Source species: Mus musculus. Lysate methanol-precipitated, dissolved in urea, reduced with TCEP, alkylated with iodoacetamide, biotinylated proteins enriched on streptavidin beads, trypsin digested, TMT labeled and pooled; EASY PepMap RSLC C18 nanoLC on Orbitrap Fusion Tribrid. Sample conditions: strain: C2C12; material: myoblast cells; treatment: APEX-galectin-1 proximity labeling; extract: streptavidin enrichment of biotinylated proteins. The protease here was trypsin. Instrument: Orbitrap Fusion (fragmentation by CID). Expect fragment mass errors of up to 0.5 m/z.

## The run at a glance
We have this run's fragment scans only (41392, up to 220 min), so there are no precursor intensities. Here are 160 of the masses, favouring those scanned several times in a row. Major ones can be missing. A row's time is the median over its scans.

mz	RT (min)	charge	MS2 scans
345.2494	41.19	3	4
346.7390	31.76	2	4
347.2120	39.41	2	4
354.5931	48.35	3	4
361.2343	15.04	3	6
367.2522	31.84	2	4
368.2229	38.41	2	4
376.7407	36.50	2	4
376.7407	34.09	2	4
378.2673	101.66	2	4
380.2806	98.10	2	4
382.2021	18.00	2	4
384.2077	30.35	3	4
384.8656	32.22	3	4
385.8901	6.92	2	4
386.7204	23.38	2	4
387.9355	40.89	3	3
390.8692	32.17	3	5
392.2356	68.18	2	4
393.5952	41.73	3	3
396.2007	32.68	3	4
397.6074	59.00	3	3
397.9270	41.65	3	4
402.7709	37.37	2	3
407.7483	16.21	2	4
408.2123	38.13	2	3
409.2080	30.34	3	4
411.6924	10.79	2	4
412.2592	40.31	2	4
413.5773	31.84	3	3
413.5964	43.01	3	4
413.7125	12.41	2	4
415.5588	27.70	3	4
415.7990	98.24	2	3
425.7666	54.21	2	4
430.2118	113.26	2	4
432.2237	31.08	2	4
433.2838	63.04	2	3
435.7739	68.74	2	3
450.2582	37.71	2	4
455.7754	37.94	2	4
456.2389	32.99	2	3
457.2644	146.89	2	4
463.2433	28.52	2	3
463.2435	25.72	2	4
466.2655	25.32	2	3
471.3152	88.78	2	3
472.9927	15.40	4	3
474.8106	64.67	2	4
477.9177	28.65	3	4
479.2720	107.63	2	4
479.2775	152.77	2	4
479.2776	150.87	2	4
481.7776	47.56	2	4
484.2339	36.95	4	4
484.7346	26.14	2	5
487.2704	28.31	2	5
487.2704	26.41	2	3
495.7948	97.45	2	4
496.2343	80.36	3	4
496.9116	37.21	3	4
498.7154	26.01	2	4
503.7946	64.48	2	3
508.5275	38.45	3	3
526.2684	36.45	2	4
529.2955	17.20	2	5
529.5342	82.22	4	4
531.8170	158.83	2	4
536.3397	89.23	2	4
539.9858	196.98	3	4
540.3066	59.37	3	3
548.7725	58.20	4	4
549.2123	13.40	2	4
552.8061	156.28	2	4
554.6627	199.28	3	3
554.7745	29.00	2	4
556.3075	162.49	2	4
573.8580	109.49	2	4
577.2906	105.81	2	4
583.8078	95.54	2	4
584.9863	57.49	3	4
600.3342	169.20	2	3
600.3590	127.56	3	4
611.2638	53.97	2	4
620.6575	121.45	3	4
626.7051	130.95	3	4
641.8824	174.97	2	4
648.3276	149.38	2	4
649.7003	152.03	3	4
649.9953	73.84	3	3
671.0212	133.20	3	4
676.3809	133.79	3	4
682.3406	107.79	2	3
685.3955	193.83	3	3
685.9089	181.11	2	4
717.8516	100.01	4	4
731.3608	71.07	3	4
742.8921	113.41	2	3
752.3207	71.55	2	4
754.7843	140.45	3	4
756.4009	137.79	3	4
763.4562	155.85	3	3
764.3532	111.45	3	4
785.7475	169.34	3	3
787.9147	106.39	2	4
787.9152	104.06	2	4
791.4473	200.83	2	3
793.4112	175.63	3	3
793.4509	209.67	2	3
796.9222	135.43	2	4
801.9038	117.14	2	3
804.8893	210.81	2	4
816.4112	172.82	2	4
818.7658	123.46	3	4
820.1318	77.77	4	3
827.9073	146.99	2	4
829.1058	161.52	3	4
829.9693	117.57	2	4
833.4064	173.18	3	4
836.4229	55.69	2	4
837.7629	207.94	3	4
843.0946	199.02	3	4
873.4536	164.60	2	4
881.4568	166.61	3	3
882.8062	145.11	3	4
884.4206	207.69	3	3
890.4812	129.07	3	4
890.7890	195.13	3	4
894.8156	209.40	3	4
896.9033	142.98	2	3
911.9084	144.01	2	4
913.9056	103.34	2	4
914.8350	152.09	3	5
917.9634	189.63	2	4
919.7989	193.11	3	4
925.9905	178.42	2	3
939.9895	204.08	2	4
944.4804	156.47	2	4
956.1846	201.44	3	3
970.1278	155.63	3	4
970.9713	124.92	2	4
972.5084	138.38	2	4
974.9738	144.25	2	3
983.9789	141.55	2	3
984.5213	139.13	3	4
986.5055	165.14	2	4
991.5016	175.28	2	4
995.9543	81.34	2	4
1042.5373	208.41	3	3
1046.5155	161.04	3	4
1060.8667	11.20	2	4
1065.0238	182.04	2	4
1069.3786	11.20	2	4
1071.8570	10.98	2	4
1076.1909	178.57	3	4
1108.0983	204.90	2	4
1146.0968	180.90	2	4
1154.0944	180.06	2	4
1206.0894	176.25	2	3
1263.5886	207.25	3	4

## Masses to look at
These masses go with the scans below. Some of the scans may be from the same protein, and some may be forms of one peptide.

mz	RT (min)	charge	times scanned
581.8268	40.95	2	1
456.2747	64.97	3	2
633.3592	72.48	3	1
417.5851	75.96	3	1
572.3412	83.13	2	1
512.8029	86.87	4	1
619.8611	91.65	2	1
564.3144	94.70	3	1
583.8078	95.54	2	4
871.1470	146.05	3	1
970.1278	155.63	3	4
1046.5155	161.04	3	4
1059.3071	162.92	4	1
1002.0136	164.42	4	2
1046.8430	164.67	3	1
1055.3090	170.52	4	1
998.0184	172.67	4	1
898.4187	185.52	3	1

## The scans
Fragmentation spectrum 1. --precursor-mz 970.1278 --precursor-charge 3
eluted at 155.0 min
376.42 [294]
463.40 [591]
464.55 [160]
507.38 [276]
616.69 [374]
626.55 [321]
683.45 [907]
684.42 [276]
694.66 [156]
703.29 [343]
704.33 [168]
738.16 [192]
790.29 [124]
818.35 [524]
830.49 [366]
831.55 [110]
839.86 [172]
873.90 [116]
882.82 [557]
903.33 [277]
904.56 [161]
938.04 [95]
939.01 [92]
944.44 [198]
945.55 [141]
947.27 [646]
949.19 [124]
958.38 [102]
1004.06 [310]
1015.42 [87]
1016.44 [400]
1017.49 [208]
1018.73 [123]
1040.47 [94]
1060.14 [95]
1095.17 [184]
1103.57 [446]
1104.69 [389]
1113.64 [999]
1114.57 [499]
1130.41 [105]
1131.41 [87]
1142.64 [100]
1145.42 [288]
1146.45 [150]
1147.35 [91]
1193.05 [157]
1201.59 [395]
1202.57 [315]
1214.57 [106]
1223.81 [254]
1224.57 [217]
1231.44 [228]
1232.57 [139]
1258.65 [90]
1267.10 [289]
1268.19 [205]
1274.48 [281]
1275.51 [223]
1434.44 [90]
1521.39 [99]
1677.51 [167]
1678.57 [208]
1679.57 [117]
Peptide: AC[Carbamidomethyl]QFPVSLLEEC[Carbamidomethyl]SGVTDANFGYSK[TMT6plex]
Match confidence: 0.99
Not ruled out: none
Source protein: Sodium/potassium-transporting ATPase subunit beta-3 (Atp1b3, P97370)
Matched peaks: 376.42 y1; 463.40 y2; 464.55 y2 iso1; 507.38 b4; 616.69 y9++; 626.55 y3; 683.45 y4; 684.42 y4 iso1; 694.66 y11++; 703.29 b6; 704.33 b6 iso1; 738.16 y12++; 790.29 b7; 818.35 y13++; 830.49 y5; 831.55 y5 iso1; 839.86 b15++; 882.82 y14++; 903.33 b8; 944.44 y6; 945.55 y6 iso1; 947.27 y15++ or b17++; 1015.42 y7; 1016.44 b9; 1017.49 b9 iso1; 1060.14 y17++; 1103.57 y18++; 1113.64 b20++; 1130.41 y8; 1131.41 y8 iso1; 1145.42 b10; 1146.45 b10 iso1; 1201.59 y20++; 1214.57 y9-NH3 or b22-H2O++; 1223.81 b22++; 1231.44 y9; 1232.57 y9 iso1; 1267.10 b23++; 1274.48 b11; 1275.51 b11 iso1

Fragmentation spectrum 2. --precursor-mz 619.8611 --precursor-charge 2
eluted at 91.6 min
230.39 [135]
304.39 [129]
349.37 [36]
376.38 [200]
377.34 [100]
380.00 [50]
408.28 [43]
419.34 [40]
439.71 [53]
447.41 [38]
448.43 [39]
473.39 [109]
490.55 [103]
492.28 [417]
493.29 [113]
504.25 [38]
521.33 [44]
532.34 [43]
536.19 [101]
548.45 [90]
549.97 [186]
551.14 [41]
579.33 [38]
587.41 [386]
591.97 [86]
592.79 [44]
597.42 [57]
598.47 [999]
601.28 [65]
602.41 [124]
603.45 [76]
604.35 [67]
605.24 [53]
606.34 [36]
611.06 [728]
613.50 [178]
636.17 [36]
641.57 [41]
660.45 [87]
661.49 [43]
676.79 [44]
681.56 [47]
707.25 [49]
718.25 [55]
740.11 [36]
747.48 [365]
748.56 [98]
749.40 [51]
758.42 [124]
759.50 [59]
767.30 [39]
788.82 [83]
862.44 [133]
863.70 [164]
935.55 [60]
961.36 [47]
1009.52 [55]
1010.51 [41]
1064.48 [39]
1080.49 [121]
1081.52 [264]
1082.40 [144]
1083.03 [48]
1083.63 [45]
Peptide: [TMT6plex]-FDSGLNK[TMT6plex]
Match confidence: 0.98
Not ruled out: none
Source protein: Sodium/potassium-transporting ATPase subunit beta-3 (Atp1b3, P97370)
Matched peaks: 349.37 a1; 376.38 y1; 377.34 b1; 473.39 y2-NH3; 490.55 y2; 492.28 b2; 493.29 b2 iso1; 579.33 b3; 603.45 y3; 611.06 parent-H2O++; 660.45 y4; 661.49 y4 iso1; 747.48 y5; 748.56 y5 iso1; 862.44 y6

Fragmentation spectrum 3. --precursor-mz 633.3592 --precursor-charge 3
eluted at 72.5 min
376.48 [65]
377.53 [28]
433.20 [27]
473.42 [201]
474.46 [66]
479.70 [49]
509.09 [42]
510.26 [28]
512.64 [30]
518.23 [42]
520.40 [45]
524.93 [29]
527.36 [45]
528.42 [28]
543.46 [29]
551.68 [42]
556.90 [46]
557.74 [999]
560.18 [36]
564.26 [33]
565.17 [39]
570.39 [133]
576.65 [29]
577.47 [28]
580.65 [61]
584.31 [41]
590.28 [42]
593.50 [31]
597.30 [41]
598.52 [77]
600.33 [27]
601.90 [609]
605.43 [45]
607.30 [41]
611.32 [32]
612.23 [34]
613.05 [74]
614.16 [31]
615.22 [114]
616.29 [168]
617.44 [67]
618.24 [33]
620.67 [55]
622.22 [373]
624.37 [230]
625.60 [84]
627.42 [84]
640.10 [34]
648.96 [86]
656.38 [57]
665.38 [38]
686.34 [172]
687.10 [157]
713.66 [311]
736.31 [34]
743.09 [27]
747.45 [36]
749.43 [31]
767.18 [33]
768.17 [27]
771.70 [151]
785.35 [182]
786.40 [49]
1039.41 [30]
Peptide: IDQGLEEPGK[TMT6plex]EPK[TMT6plex]
Match confidence: 0.99
Not ruled out: none
Source protein: Nestin (Nes, Q6P5H2)
Matched peaks: 473.42 y2; 474.46 y2 iso1; 527.36 b5; 557.74 y6++ or y11+++; 622.22 y7++; 627.42 parent-H2O+++; 648.96 b10++; 656.38 b6; 686.34 y8++; 713.66 b11++; 743.09 y9++; 771.70 y10++; 785.35 b7; 786.40 b7 iso1

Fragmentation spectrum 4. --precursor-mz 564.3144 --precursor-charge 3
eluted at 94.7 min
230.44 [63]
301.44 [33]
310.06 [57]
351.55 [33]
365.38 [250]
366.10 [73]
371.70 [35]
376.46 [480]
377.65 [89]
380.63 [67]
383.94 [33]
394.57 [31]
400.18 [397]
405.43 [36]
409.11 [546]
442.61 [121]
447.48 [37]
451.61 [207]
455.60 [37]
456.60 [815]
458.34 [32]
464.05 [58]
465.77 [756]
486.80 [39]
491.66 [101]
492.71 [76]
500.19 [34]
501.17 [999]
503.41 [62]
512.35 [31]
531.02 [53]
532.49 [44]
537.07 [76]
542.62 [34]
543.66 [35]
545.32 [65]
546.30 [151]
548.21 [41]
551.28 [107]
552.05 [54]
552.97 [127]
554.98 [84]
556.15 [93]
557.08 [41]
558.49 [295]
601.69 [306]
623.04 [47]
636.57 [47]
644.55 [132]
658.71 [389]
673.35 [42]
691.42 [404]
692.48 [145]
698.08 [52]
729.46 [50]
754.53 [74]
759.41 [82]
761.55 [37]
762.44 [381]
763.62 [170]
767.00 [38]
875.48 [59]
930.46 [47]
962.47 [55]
Peptide: [TMT6plex]-SFHQSLAEWK[TMT6plex]
Match confidence: 0.95
Not ruled out: none
Source protein: Sodium/potassium-transporting ATPase subunit beta-3 (Atp1b3, P97370)
Matched peaks: 365.38 b4++; 376.46 y1; 377.65 y1 iso1; 409.11 b5++; 456.60 b6-H2O++; 501.17 b7++; 546.30 y7++; 558.49 parent-H2O+++; 658.71 b9++; 691.42 y3; 692.48 y3 iso1; 729.46 b4; 762.44 y4; 763.62 y4 iso1; 875.48 y5

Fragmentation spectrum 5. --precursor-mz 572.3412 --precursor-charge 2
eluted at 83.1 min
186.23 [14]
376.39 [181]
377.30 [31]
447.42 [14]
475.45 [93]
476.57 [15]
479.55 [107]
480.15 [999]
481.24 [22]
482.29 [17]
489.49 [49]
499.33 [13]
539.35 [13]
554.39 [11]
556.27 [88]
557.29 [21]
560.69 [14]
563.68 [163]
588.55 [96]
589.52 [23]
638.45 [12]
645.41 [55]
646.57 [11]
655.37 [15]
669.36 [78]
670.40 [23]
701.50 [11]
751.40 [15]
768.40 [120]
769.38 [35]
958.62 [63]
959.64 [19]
Peptide: GQPC[Carbamidomethyl]ILVK[TMT6plex]
Match confidence: 0.99
Not ruled out: none
Source protein: Sodium/potassium-transporting ATPase subunit beta-3 (Atp1b3, P97370)
Matched peaks: 376.39 y1; 377.30 y1 iso1; 475.45 y2; 476.57 y2 iso1; 480.15 y6++; 556.27 b5; 557.29 b5 iso1; 563.68 parent-H2O++; 588.55 y3; 589.52 y3 iso1; 669.36 b6; 670.40 b6 iso1; 768.40 b7; 769.38 b7 iso1; 958.62 y6; 959.64 y6 iso1

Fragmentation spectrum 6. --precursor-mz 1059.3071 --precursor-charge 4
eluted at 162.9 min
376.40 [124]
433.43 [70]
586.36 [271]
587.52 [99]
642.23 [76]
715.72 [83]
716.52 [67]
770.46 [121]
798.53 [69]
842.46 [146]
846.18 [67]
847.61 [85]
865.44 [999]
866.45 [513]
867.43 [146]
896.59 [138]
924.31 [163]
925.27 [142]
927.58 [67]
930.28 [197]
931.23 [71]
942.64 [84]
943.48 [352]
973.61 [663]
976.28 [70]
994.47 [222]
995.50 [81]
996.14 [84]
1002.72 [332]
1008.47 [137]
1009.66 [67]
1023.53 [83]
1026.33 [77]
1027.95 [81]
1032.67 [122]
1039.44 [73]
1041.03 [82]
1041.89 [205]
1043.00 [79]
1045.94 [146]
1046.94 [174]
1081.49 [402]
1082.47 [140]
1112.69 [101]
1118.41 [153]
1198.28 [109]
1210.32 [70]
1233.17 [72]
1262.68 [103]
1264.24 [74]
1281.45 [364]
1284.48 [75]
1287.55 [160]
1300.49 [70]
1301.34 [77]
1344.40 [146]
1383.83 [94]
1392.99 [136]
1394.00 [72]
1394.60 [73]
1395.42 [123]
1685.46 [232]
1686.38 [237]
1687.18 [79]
Peptide: [TMT6plex]-DQIPSPGLM[Oxidation]VFPK[TMT6plex]PQTALEYTFSMSEPQTYK[TMT6plex]
Match confidence: 0.90
Not ruled out: none
Source protein: Sodium/potassium-transporting ATPase subunit beta-3 (Atp1b3, P97370)
Matched peaks: 433.43 y5++; 586.36 b3; 587.52 b3 iso1; 770.46 b5; 865.44 y5; 866.45 y5 iso1; 924.31 b7; 943.48 b13++; 994.47 y6; 995.50 y6 iso1; 1081.49 y7; 1082.47 y7 iso1; 1198.28 b18++; 1262.68 b19++; 1344.40 b20++; 1394.60 b21++; 1685.46 b26++

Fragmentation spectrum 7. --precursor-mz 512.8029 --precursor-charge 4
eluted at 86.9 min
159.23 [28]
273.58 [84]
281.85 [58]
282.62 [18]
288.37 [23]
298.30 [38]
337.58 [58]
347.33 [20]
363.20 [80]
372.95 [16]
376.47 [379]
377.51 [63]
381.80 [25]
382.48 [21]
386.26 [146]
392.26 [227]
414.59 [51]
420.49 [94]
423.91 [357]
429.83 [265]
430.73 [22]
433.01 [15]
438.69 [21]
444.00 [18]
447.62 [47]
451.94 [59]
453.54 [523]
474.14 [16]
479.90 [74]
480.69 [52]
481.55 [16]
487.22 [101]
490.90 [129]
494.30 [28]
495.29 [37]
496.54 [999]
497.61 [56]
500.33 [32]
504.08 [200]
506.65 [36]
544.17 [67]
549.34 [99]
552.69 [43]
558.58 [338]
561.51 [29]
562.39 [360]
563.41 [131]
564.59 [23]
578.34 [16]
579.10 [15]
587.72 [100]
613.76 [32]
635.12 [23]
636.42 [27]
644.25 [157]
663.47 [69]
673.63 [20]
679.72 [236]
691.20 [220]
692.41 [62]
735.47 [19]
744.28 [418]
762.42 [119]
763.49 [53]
Relative to scan 4, the neutral mass is about 357.26 Da heavier. Shared peaks include scan 4's y1, y3 and y4. Shifted by that mass, divided by the ion's charge: scan 4's b5++ to 587.72 (b6++ here), b7++ to 679.72 (b8++ here).
Peptide: [TMT6plex]-K[TMT6plex]SFHQSLAEWK[TMT6plex]
Match confidence: 0.99
Not ruled out: none
Source protein: Sodium/potassium-transporting ATPase subunit beta-3 (Atp1b3, P97370)
Matched peaks: 159.23 imm W; 376.47 y1; 377.51 y1 iso1; 392.26 b6+++; 453.54 b8+++; 496.54 b9+++; 558.58 b10+++; 562.39 y2; 563.41 y2 iso1; 587.72 b6++; 644.25 b7++; 679.72 b8++; 691.20 y3; 744.28 b9++; 762.42 y4; 763.49 y4 iso1

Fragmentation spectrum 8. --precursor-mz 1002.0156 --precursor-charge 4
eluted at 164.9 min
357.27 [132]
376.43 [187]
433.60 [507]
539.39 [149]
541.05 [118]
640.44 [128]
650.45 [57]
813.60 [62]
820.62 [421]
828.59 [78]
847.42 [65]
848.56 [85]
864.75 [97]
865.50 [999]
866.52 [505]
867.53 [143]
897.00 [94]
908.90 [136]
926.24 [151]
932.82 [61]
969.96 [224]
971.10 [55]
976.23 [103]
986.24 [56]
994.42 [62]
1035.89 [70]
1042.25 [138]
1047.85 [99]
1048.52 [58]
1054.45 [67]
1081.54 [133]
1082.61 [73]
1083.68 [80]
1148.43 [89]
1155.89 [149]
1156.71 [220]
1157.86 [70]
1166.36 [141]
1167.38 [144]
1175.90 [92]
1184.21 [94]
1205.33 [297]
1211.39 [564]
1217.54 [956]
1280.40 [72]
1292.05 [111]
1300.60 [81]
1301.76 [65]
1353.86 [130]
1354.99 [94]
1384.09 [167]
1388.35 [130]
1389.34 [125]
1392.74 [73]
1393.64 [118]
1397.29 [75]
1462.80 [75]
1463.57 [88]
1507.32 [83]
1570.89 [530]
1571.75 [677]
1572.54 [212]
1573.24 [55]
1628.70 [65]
Relative to scan 6, this peptide measures about 229.17 Da lighter. The peaks in common include scan 6's y5, y5++ and y7. Moved by the same mass, divided by the ion's charge: that scan's b3 to 357.27, b13++ to 828.59, b18++ to 1083.68, b19++ to 1148.43, b21++ to 1280.40.
Peptide: DQIPSPGLM[Oxidation]VFPK[TMT6plex]PQTALEYTFSMSEPQTYK[TMT6plex]
Match confidence: 0.55
Not ruled out: DQIPSP[Oxidation]GLMVFPK[TMT6plex]PQTALEYTFSMSEPQTYK[TMT6plex] 0.40
These differ only in where the modification sits.
Source protein: Sodium/potassium-transporting ATPase subunit beta-3 (Atp1b3, P97370)
Matched peaks (best match): 357.27 b3; 376.43 y1; 433.60 y5++; 539.39 y2; 640.44 y3; 650.45 y9++; 828.59 b13++; 848.56 y5-NH3; 865.50 y5; 866.52 y5 iso1; 1081.54 y7; 1082.61 y7 iso1; 1083.68 b18++; 1148.43 b19++; 1155.89 y26+++; 1175.90 y18++; 1280.40 b21++; 1353.86 b22++; 1388.35 b23-H2O++; 1397.29 b23++; 1462.80 b24++; 1570.89 b26++

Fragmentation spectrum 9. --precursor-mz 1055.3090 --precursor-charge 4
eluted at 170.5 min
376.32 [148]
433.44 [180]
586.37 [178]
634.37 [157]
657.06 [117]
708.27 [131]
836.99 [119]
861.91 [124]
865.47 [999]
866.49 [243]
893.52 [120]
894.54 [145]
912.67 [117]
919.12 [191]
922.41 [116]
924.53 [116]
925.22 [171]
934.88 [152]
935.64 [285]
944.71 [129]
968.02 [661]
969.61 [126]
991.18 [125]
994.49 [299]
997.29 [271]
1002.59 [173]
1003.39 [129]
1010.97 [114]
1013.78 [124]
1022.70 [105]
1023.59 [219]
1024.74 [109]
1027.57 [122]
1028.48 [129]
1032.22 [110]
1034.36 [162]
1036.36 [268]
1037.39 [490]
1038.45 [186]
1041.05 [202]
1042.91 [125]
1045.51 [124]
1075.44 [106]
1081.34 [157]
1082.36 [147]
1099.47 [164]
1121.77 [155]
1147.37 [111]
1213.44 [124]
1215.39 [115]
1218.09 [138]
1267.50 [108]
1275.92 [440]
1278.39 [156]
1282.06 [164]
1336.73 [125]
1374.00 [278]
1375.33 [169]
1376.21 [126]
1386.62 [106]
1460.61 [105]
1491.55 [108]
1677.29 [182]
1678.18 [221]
Relative to scan 6, this peptide measures about 15.99 Da lighter. The peaks in common include that scan's b3, b7, y5, y5++, y6 and y7. Shifted by that mass, divided by the ion's charge: scan 6's b20++ to 1336.73, b26++ to 1677.29.
Peptide: [TMT6plex]-DQIPSPGLMVFPK[TMT6plex]PQTALEYTFSMSEPQTYK[TMT6plex]
Match confidence: 0.90
Not ruled out: none
Source protein: Sodium/potassium-transporting ATPase subunit beta-3 (Atp1b3, P97370)
Matched peaks: 376.32 y1; 433.44 y5++; 586.37 b3; 865.47 y5; 866.49 y5 iso1; 924.53 b7; 994.49 y6; 1037.39 b8; 1038.45 b8 iso1; 1081.34 y7; 1267.50 b10; 1336.73 b20++; 1460.61 b22++; 1677.29 b26++

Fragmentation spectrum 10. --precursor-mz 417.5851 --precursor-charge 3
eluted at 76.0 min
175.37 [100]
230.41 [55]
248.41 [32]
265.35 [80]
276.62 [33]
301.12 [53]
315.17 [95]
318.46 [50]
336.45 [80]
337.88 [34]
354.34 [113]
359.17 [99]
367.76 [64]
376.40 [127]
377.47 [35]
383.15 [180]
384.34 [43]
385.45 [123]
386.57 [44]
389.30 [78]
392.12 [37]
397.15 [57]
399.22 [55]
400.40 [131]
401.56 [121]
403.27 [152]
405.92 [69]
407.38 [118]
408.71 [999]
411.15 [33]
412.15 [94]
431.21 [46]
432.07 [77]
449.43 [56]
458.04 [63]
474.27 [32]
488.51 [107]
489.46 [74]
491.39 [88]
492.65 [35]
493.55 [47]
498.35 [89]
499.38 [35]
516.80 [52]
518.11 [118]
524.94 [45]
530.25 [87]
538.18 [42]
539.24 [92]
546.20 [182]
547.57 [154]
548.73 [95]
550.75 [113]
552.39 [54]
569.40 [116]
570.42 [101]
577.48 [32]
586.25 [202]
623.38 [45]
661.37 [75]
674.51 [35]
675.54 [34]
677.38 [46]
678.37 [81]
Peptide: [TMT6plex]-RLEAYLTR
Match confidence: 0.90
Not ruled out: none
Source protein: Nestin (Nes, Q6P5H2)
Matched peaks: 389.30 y3; 488.51 b6++; 539.24 b7++; 552.39 y4; 623.38 y5

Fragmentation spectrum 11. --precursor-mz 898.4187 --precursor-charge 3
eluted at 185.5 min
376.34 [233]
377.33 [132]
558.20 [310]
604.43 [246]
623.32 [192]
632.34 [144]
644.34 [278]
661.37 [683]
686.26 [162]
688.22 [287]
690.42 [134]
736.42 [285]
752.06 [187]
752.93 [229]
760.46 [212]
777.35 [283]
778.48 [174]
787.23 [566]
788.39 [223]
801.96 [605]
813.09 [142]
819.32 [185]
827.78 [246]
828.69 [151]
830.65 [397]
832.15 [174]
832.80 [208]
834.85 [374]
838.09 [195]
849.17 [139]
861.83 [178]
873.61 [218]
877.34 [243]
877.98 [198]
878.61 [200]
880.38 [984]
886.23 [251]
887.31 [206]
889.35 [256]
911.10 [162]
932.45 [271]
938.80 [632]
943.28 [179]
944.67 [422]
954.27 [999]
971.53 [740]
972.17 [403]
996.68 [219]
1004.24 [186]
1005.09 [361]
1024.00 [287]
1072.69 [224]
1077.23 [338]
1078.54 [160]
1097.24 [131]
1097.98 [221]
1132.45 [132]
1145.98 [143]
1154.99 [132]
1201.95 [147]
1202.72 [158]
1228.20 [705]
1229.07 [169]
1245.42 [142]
Peptide: [TMT6plex]-AC[Carbamidomethyl]QFPVSLLEEC[Carbamidomethyl]SGVTDANFGY
Match confidence: 0.90
Not ruled out: none
Source protein: Sodium/potassium-transporting ATPase subunit beta-3 (Atp1b3, P97370)
Matched peaks: 686.26 y6; 736.42 b4; 787.23 y7; 788.39 y7 iso1; 886.23 y8; 932.45 b6; 943.28 y9; 954.27 b15++; 1132.45 b8; 1228.20 b20++

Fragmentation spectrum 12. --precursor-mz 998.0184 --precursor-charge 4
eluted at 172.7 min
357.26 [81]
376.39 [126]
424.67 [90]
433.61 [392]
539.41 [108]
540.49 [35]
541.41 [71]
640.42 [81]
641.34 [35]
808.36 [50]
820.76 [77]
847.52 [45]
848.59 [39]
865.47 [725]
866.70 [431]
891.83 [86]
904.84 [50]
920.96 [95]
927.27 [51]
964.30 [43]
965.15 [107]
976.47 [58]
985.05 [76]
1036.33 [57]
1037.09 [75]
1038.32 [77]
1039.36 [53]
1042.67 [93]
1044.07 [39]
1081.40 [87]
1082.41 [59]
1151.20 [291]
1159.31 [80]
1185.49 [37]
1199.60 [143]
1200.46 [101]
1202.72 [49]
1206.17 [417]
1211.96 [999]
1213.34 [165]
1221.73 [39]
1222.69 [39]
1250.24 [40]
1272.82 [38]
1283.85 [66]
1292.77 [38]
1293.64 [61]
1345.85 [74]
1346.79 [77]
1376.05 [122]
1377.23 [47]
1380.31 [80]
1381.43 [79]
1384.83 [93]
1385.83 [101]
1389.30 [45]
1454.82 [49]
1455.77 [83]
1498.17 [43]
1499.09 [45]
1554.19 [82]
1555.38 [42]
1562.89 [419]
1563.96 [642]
Compared with scan 9, this peptide measures about 229.16 Da lighter. The peaks in common include scan 9's y1, y5, y5++ and y7. Moved by the same mass, divided by the ion's charge: that scan's b3 to 357.26, b8 to 808.36, b20++ to 1221.73, b26++ to 1562.89.
Peptide: DQIPSPGLMVFPK[TMT6plex]PQTALEYTFSMSEPQTYK[TMT6plex]
Match confidence: 0.99
Not ruled out: none
Source protein: Sodium/potassium-transporting ATPase subunit beta-3 (Atp1b3, P97370)
Matched peaks: 357.26 b3; 376.39 y1; 433.61 y5++; 539.41 y2; 540.49 y2 iso1; 640.42 y3; 641.34 y3 iso1; 808.36 b8; 820.76 b13++; 847.52 y5-H2O; 865.47 y5; 1081.40 y7; 1082.41 y7 iso1; 1185.49 b11; 1211.96 y28+++; 1221.73 b20++; 1380.31 b23-H2O++; 1389.30 b23++; 1454.82 b24++; 1554.19 b26-H2O++ or b26-NH3++; 1562.89 b26++

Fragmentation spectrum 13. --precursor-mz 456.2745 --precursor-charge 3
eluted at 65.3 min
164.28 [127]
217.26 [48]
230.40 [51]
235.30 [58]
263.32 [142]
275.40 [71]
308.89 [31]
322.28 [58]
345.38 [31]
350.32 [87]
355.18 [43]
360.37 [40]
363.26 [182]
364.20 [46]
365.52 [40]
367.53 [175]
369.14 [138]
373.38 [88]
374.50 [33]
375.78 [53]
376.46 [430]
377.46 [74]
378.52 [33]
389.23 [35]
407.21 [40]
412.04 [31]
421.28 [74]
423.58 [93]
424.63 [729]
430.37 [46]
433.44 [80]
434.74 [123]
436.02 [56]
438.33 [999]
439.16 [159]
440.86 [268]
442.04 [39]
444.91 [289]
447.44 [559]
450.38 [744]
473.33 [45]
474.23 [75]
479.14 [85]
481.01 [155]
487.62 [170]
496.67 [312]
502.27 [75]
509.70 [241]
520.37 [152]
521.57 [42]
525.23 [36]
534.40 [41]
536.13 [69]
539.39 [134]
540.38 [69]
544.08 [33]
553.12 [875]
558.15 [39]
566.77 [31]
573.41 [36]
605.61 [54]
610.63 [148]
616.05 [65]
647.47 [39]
Peptide: FDSGLNK[TMT6plex]K[TMT6plex]
Match confidence: 0.99
Not ruled out: none
Source protein: Sodium/potassium-transporting ATPase subunit beta-3 (Atp1b3, P97370)
Matched peaks: 235.30 a2; 263.32 b2; 322.28 a3; 350.32 b3; 367.53 y2++; 376.46 y1; 377.46 y1 iso1; 407.21 b4; 424.63 y3++; 450.38 parent-H2O+++; 481.01 y4++; 487.62 b7-H2O++; 496.67 b7++; 509.70 y5++; 520.37 b5; 553.12 y6++; 610.63 y7++

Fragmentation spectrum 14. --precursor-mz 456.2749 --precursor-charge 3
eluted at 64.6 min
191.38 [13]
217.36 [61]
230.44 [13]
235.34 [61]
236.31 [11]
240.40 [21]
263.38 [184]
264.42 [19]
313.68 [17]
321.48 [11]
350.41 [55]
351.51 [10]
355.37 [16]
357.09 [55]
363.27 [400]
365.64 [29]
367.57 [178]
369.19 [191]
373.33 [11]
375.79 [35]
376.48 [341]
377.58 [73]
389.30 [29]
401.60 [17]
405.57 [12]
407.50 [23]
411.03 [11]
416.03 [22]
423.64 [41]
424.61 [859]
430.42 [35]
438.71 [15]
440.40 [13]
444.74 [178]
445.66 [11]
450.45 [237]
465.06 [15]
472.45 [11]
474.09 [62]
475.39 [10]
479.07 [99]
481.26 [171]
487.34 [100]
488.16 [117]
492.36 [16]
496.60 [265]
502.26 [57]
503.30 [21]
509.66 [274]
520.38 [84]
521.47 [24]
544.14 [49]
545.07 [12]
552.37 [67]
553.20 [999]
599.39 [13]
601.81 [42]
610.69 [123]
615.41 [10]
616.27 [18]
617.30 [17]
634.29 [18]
The same precursor as scan 13. Recurring here: that scan's b7++, y1, y2++, y3++, y4++, y5++, y6++ and y7++.
Peptide: FDSGLNK[TMT6plex]K[TMT6plex]
Match confidence: 0.99
Not ruled out: none
Source protein: Sodium/potassium-transporting ATPase subunit beta-3 (Atp1b3, P97370)
Matched peaks: 235.34 a2; 263.38 b2; 350.41 b3; 351.51 b3 iso1; 367.57 y2++; 369.19 y6+++; 376.48 y1; 377.58 y1 iso1; 389.30 b4-H2O; 424.61 y3++; 450.45 parent-H2O+++; 481.26 y4++; 496.60 b7++; 509.66 y5++; 520.38 b5; 521.47 b5 iso1; 553.20 y6++; 610.69 y7++

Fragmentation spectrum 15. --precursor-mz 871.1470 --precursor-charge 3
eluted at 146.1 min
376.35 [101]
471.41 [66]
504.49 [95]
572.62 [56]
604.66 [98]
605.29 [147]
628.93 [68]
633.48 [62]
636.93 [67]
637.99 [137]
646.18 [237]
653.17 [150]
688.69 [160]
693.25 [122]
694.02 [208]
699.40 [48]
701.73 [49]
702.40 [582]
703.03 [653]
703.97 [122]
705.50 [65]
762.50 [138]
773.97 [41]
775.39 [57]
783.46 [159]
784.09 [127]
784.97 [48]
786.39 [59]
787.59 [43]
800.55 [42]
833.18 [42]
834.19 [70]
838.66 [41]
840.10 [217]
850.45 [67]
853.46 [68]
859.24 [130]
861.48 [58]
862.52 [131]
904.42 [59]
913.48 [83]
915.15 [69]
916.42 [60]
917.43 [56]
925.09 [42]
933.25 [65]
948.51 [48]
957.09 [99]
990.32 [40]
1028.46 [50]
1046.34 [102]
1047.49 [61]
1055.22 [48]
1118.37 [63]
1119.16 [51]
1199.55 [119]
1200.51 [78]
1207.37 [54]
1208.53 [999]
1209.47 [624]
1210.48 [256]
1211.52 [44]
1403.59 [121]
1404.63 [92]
Peptide: LVEDLESFLK[TMT6plex]PYSVEEQK[TMT6plex]
Match confidence: 0.99
Not ruled out: none
Source protein: Sodium/potassium-transporting ATPase subunit beta-3 (Atp1b3, P97370)
Matched peaks: 376.35 y1; 504.49 y2; 604.66 y8++; 633.48 y3; 693.25 b10-H2O++; 699.40 b6; 702.40 b10++; 762.50 y4; 783.46 y9++; 786.39 b7; 840.10 y10++; 861.48 y5; 913.48 y11++; 933.25 b8; 948.51 y6; 957.09 y12++; 1028.46 b9-H2O; 1046.34 b9; 1047.49 b9 iso1; 1208.53 y8; 1209.47 y8 iso1; 1403.59 b10; 1404.63 b10 iso1

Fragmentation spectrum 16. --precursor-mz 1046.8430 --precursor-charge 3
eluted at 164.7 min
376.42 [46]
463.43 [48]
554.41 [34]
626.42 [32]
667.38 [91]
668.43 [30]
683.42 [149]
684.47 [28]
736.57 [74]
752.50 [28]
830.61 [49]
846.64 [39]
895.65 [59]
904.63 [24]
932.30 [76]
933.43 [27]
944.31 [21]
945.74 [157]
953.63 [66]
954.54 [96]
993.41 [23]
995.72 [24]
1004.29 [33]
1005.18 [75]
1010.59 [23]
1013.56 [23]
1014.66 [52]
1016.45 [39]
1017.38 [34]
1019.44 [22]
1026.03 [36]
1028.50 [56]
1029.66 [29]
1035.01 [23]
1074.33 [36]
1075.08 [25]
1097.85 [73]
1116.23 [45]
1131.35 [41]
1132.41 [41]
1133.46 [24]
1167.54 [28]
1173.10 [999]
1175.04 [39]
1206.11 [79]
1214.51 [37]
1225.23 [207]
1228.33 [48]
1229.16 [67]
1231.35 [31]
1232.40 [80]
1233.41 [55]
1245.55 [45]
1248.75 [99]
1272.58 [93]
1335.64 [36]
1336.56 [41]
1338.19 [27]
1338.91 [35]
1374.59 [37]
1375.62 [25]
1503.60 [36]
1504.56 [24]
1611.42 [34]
Against scan 1, the neutral mass is about 230.15 Da heavier. The peaks in common include scan 1's y1, y2, y3, y4 and y5. Shifted by that mass, divided by the ion's charge: that scan's b22++ to 1338.91.
Peptide: [TMT6plex]-AC[Carbamidomethyl]QFPVSLLEEC[Carbamidomethyl]SGVTDAN[Deamidated]FGYSK[TMT6plex]
Match confidence: 0.95
Not ruled out: none
Source protein: Sodium/potassium-transporting ATPase subunit beta-3 (Atp1b3, P97370)
Matched peaks: 376.42 y1; 463.43 y2; 626.42 y3; 683.42 y4; 684.47 y4 iso1; 736.57 b4; 830.61 y5; 945.74 y6; 1004.29 y16++; 1097.85 b18++; 1338.91 b22++

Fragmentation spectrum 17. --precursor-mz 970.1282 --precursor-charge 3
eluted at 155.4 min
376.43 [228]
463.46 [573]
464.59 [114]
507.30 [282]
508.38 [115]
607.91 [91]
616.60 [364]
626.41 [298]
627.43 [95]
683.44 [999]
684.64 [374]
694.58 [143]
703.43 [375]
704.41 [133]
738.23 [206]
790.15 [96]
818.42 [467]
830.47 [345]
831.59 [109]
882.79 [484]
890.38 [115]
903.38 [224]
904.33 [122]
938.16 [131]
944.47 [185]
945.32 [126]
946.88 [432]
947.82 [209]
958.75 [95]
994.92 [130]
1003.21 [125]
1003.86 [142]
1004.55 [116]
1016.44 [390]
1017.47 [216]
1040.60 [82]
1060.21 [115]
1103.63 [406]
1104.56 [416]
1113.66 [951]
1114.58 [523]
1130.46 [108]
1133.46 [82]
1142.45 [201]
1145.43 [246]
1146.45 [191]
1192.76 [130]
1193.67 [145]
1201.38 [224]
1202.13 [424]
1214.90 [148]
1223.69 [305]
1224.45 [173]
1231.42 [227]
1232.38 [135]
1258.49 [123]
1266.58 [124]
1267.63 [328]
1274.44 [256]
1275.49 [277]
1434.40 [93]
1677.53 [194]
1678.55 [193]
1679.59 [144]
Same precursor as scan 1 and at about the same time. Recurring here: that scan's y8, y9, y9++, y11++, y12++, y14++, y17++ and y18++.
Peptide: AC[Carbamidomethyl]QFPVSLLEEC[Carbamidomethyl]SGVTDANFGYSK[TMT6plex]
Match confidence: 0.99
Not ruled out: none
Source protein: Sodium/potassium-transporting ATPase subunit beta-3 (Atp1b3, P97370)
Matched peaks: 376.43 y1; 463.46 y2; 464.59 y2 iso1; 507.30 b4; 508.38 b4 iso1; 616.60 y9++; 626.41 y3; 627.43 y3 iso1; 683.44 y4; 694.58 y11++; 703.43 b6; 704.41 b6 iso1; 738.23 y12++; 790.15 b14++ or b7; 830.47 y5; 831.59 y5 iso1; 882.79 y14++; 890.38 b16++; 903.38 b8; 904.33 b8 iso1; 944.47 y6; 945.32 y6 iso1; 946.88 y15++; 1003.86 y16++; 1016.44 b9; 1017.47 b9 iso1; 1060.21 y17++; 1103.63 y18++; 1104.56 b20-H2O++; 1113.66 b20++; 1130.46 y8; 1142.45 b21++; 1145.43 b10; 1146.45 b10 iso1; 1192.76 y20-H2O++; 1223.69 b22++; 1231.42 y9; 1232.38 y9 iso1; 1275.49 y21++

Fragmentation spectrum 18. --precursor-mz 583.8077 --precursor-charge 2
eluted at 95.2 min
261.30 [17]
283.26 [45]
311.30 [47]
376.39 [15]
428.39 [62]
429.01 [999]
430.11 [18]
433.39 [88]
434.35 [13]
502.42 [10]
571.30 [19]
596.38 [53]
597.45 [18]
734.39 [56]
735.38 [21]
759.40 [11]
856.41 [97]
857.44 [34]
Peptide: YFPYYGK[TMT6plex]
Match confidence: 0.99
Not ruled out: none
Source protein: Sodium/potassium-transporting ATPase subunit beta-3 (Atp1b3, P97370) (or a close relative)
Matched peaks: 283.26 a2; 311.30 b2; 376.39 y1; 429.01 y5++; 433.39 y2; 434.35 y2 iso1; 571.30 b4; 596.38 y3; 597.45 y3 iso1; 734.39 b5; 735.38 b5 iso1; 856.41 y5; 857.44 y5 iso1

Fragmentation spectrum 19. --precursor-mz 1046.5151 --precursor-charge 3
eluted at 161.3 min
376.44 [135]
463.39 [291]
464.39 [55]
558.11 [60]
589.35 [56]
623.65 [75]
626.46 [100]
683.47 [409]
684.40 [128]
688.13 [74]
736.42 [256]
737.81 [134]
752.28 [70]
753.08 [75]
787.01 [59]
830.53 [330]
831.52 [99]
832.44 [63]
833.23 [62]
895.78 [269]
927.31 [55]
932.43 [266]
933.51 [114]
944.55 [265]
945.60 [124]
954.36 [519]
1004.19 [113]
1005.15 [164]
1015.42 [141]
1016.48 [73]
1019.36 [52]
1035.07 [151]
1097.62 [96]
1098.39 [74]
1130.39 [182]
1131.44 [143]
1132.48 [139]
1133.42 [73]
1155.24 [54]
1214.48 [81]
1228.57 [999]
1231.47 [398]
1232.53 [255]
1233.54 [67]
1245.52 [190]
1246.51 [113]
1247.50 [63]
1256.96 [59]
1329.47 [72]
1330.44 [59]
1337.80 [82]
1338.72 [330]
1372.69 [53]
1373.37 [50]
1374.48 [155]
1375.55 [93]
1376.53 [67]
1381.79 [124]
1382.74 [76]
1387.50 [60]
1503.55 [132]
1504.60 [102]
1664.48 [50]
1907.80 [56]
Relative to scan 17, the neutral mass is about 229.16 Da heavier. Recurring here: scan 17's y2, y3, y4, y5, y6, y8, y9 and y12++. Shifted by that mass, divided by the ion's charge: that scan's b4 to 736.42, b6 to 932.43, b9 to 1245.52, b10 to 1374.48, b22++ to 1337.80.
Peptide: [TMT6plex]-AC[Carbamidomethyl]QFPVSLLEEC[Carbamidomethyl]SGVTDANFGYSK[TMT6plex]
Match confidence: 0.99
Not ruled out: none
Source protein: Sodium/potassium-transporting ATPase subunit beta-3 (Atp1b3, P97370)
Matched peaks: 376.44 y1; 463.39 y2; 464.39 y2 iso1; 589.35 b3; 626.46 y3; 683.47 y4; 684.40 y4 iso1; 736.42 b4; 737.81 y12++; 830.53 y5; 831.52 y5 iso1; 927.31 y6-NH3; 932.43 b6; 933.51 b6 iso1; 944.55 y6; 945.60 y6 iso1; 954.36 b15++; 1015.42 y7; 1016.48 y7 iso1; 1019.36 b7; 1097.62 b18++; 1130.39 y8; 1131.44 y8 iso1; 1214.48 y9-NH3; 1228.57 b20++ or b9-NH3; 1231.47 y9; 1232.53 y9 iso1; 1245.52 b9; 1246.51 b9 iso1; 1337.80 b22++; 1372.69 b23-H2O++; 1374.48 b10; 1375.55 b10 iso1; 1381.79 b23++; 1387.50 y11; 1503.55 b11; 1504.60 b11 iso1

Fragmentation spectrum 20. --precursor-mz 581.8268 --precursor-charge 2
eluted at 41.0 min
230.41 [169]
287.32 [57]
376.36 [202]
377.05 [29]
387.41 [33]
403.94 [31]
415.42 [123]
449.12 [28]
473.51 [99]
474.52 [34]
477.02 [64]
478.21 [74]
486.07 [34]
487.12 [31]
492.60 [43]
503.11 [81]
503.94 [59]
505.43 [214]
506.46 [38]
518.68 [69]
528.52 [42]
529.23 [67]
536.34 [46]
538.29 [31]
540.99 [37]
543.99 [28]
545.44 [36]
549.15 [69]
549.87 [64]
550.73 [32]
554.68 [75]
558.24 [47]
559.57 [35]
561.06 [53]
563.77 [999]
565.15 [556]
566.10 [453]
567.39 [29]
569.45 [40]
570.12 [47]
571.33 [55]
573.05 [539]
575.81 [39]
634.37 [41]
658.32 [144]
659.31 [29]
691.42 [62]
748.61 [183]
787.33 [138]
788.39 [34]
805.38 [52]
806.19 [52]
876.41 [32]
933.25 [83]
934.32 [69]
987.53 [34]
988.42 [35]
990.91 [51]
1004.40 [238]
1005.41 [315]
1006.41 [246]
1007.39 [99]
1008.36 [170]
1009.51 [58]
Peptide: [TMT6plex]-GQGGEEK[TMT6plex]
Match confidence: 0.99
Not ruled out: none
Source protein: Nestin (Nes, Q6P5H2)
Matched peaks: 287.32 b1; 376.36 y1; 387.41 a2; 415.42 b2; 505.43 y2; 506.46 y2 iso1; 529.23 b4; 573.05 parent-H2O++; 634.37 y3; 658.32 b5; 659.31 b5 iso1; 691.42 y4; 748.61 y5; 787.33 b6; 788.39 b6 iso1; 876.41 y6

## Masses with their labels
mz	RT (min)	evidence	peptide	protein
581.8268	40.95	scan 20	[TMT6plex]-GQGGEEK[TMT6plex]	Nes
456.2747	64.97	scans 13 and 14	FDSGLNK[TMT6plex]K[TMT6plex]	Atp1b3
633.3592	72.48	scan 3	IDQGLEEPGK[TMT6plex]EPK[TMT6plex]	Nes
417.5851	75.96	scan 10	[TMT6plex]-RLEAYLTR	Nes
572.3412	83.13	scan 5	GQPC[Carbamidomethyl]ILVK[TMT6plex]	Atp1b3
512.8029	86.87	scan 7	[TMT6plex]-K[TMT6plex]SFHQSLAEWK[TMT6plex]	Atp1b3
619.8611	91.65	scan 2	[TMT6plex]-FDSGLNK[TMT6plex]	Atp1b3
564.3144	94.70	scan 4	[TMT6plex]-SFHQSLAEWK[TMT6plex]	Atp1b3
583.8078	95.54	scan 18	YFPYYGK[TMT6plex]	Atp1b3 (or a close relative)
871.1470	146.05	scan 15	LVEDLESFLK[TMT6plex]PYSVEEQK[TMT6plex]	Atp1b3
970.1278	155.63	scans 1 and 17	AC[Carbamidomethyl]QFPVSLLEEC[Carbamidomethyl]SGVTDANFGYSK[TMT6plex]	Atp1b3
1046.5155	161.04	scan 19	[TMT6plex]-AC[Carbamidomethyl]QFPVSLLEEC[Carbamidomethyl]SGVTDANFGYSK[TMT6plex]	Atp1b3
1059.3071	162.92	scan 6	[TMT6plex]-DQIPSPGLM[Oxidation]VFPK[TMT6plex]PQTALEYTFSMSEPQTYK[TMT6plex]	Atp1b3
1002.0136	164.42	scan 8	DQIPSPGLM[Oxidation]VFPK[TMT6plex]PQTALEYTFSMSEPQTYK[TMT6plex] (site uncertain)	Atp1b3
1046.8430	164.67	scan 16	[TMT6plex]-AC[Carbamidomethyl]QFPVSLLEEC[Carbamidomethyl]SGVTDAN[Deamidated]FGYSK[TMT6plex]	Atp1b3
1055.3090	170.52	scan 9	[TMT6plex]-DQIPSPGLMVFPK[TMT6plex]PQTALEYTFSMSEPQTYK[TMT6plex]	Atp1b3
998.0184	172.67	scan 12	DQIPSPGLMVFPK[TMT6plex]PQTALEYTFSMSEPQTYK[TMT6plex]	Atp1b3
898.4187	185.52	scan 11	[TMT6plex]-AC[Carbamidomethyl]QFPVSLLEEC[Carbamidomethyl]SGVTDANFGY	Atp1b3

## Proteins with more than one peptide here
- Scans 1, 2, 4, 5, 6, 7, 8, 9, 11, 12, 13, 14, 15, 16, 17, 18 and 19: 10 peptides of Sodium/potassium-transporting ATPase subunit beta-3 (Atp1b3, P97370). These scans cover residues 7-17, 74-104, 106-123, 143-174, 213-219 and 236-243 of its 278 residues. 1 of the peptides could also come from a close relative.
- Scans 3, 10 and 20: 3 peptides of Nestin (Nes, Q6P5H2). These scans cover residues 18-25, 1264-1270 and 1390-1402 of its 1864 residues.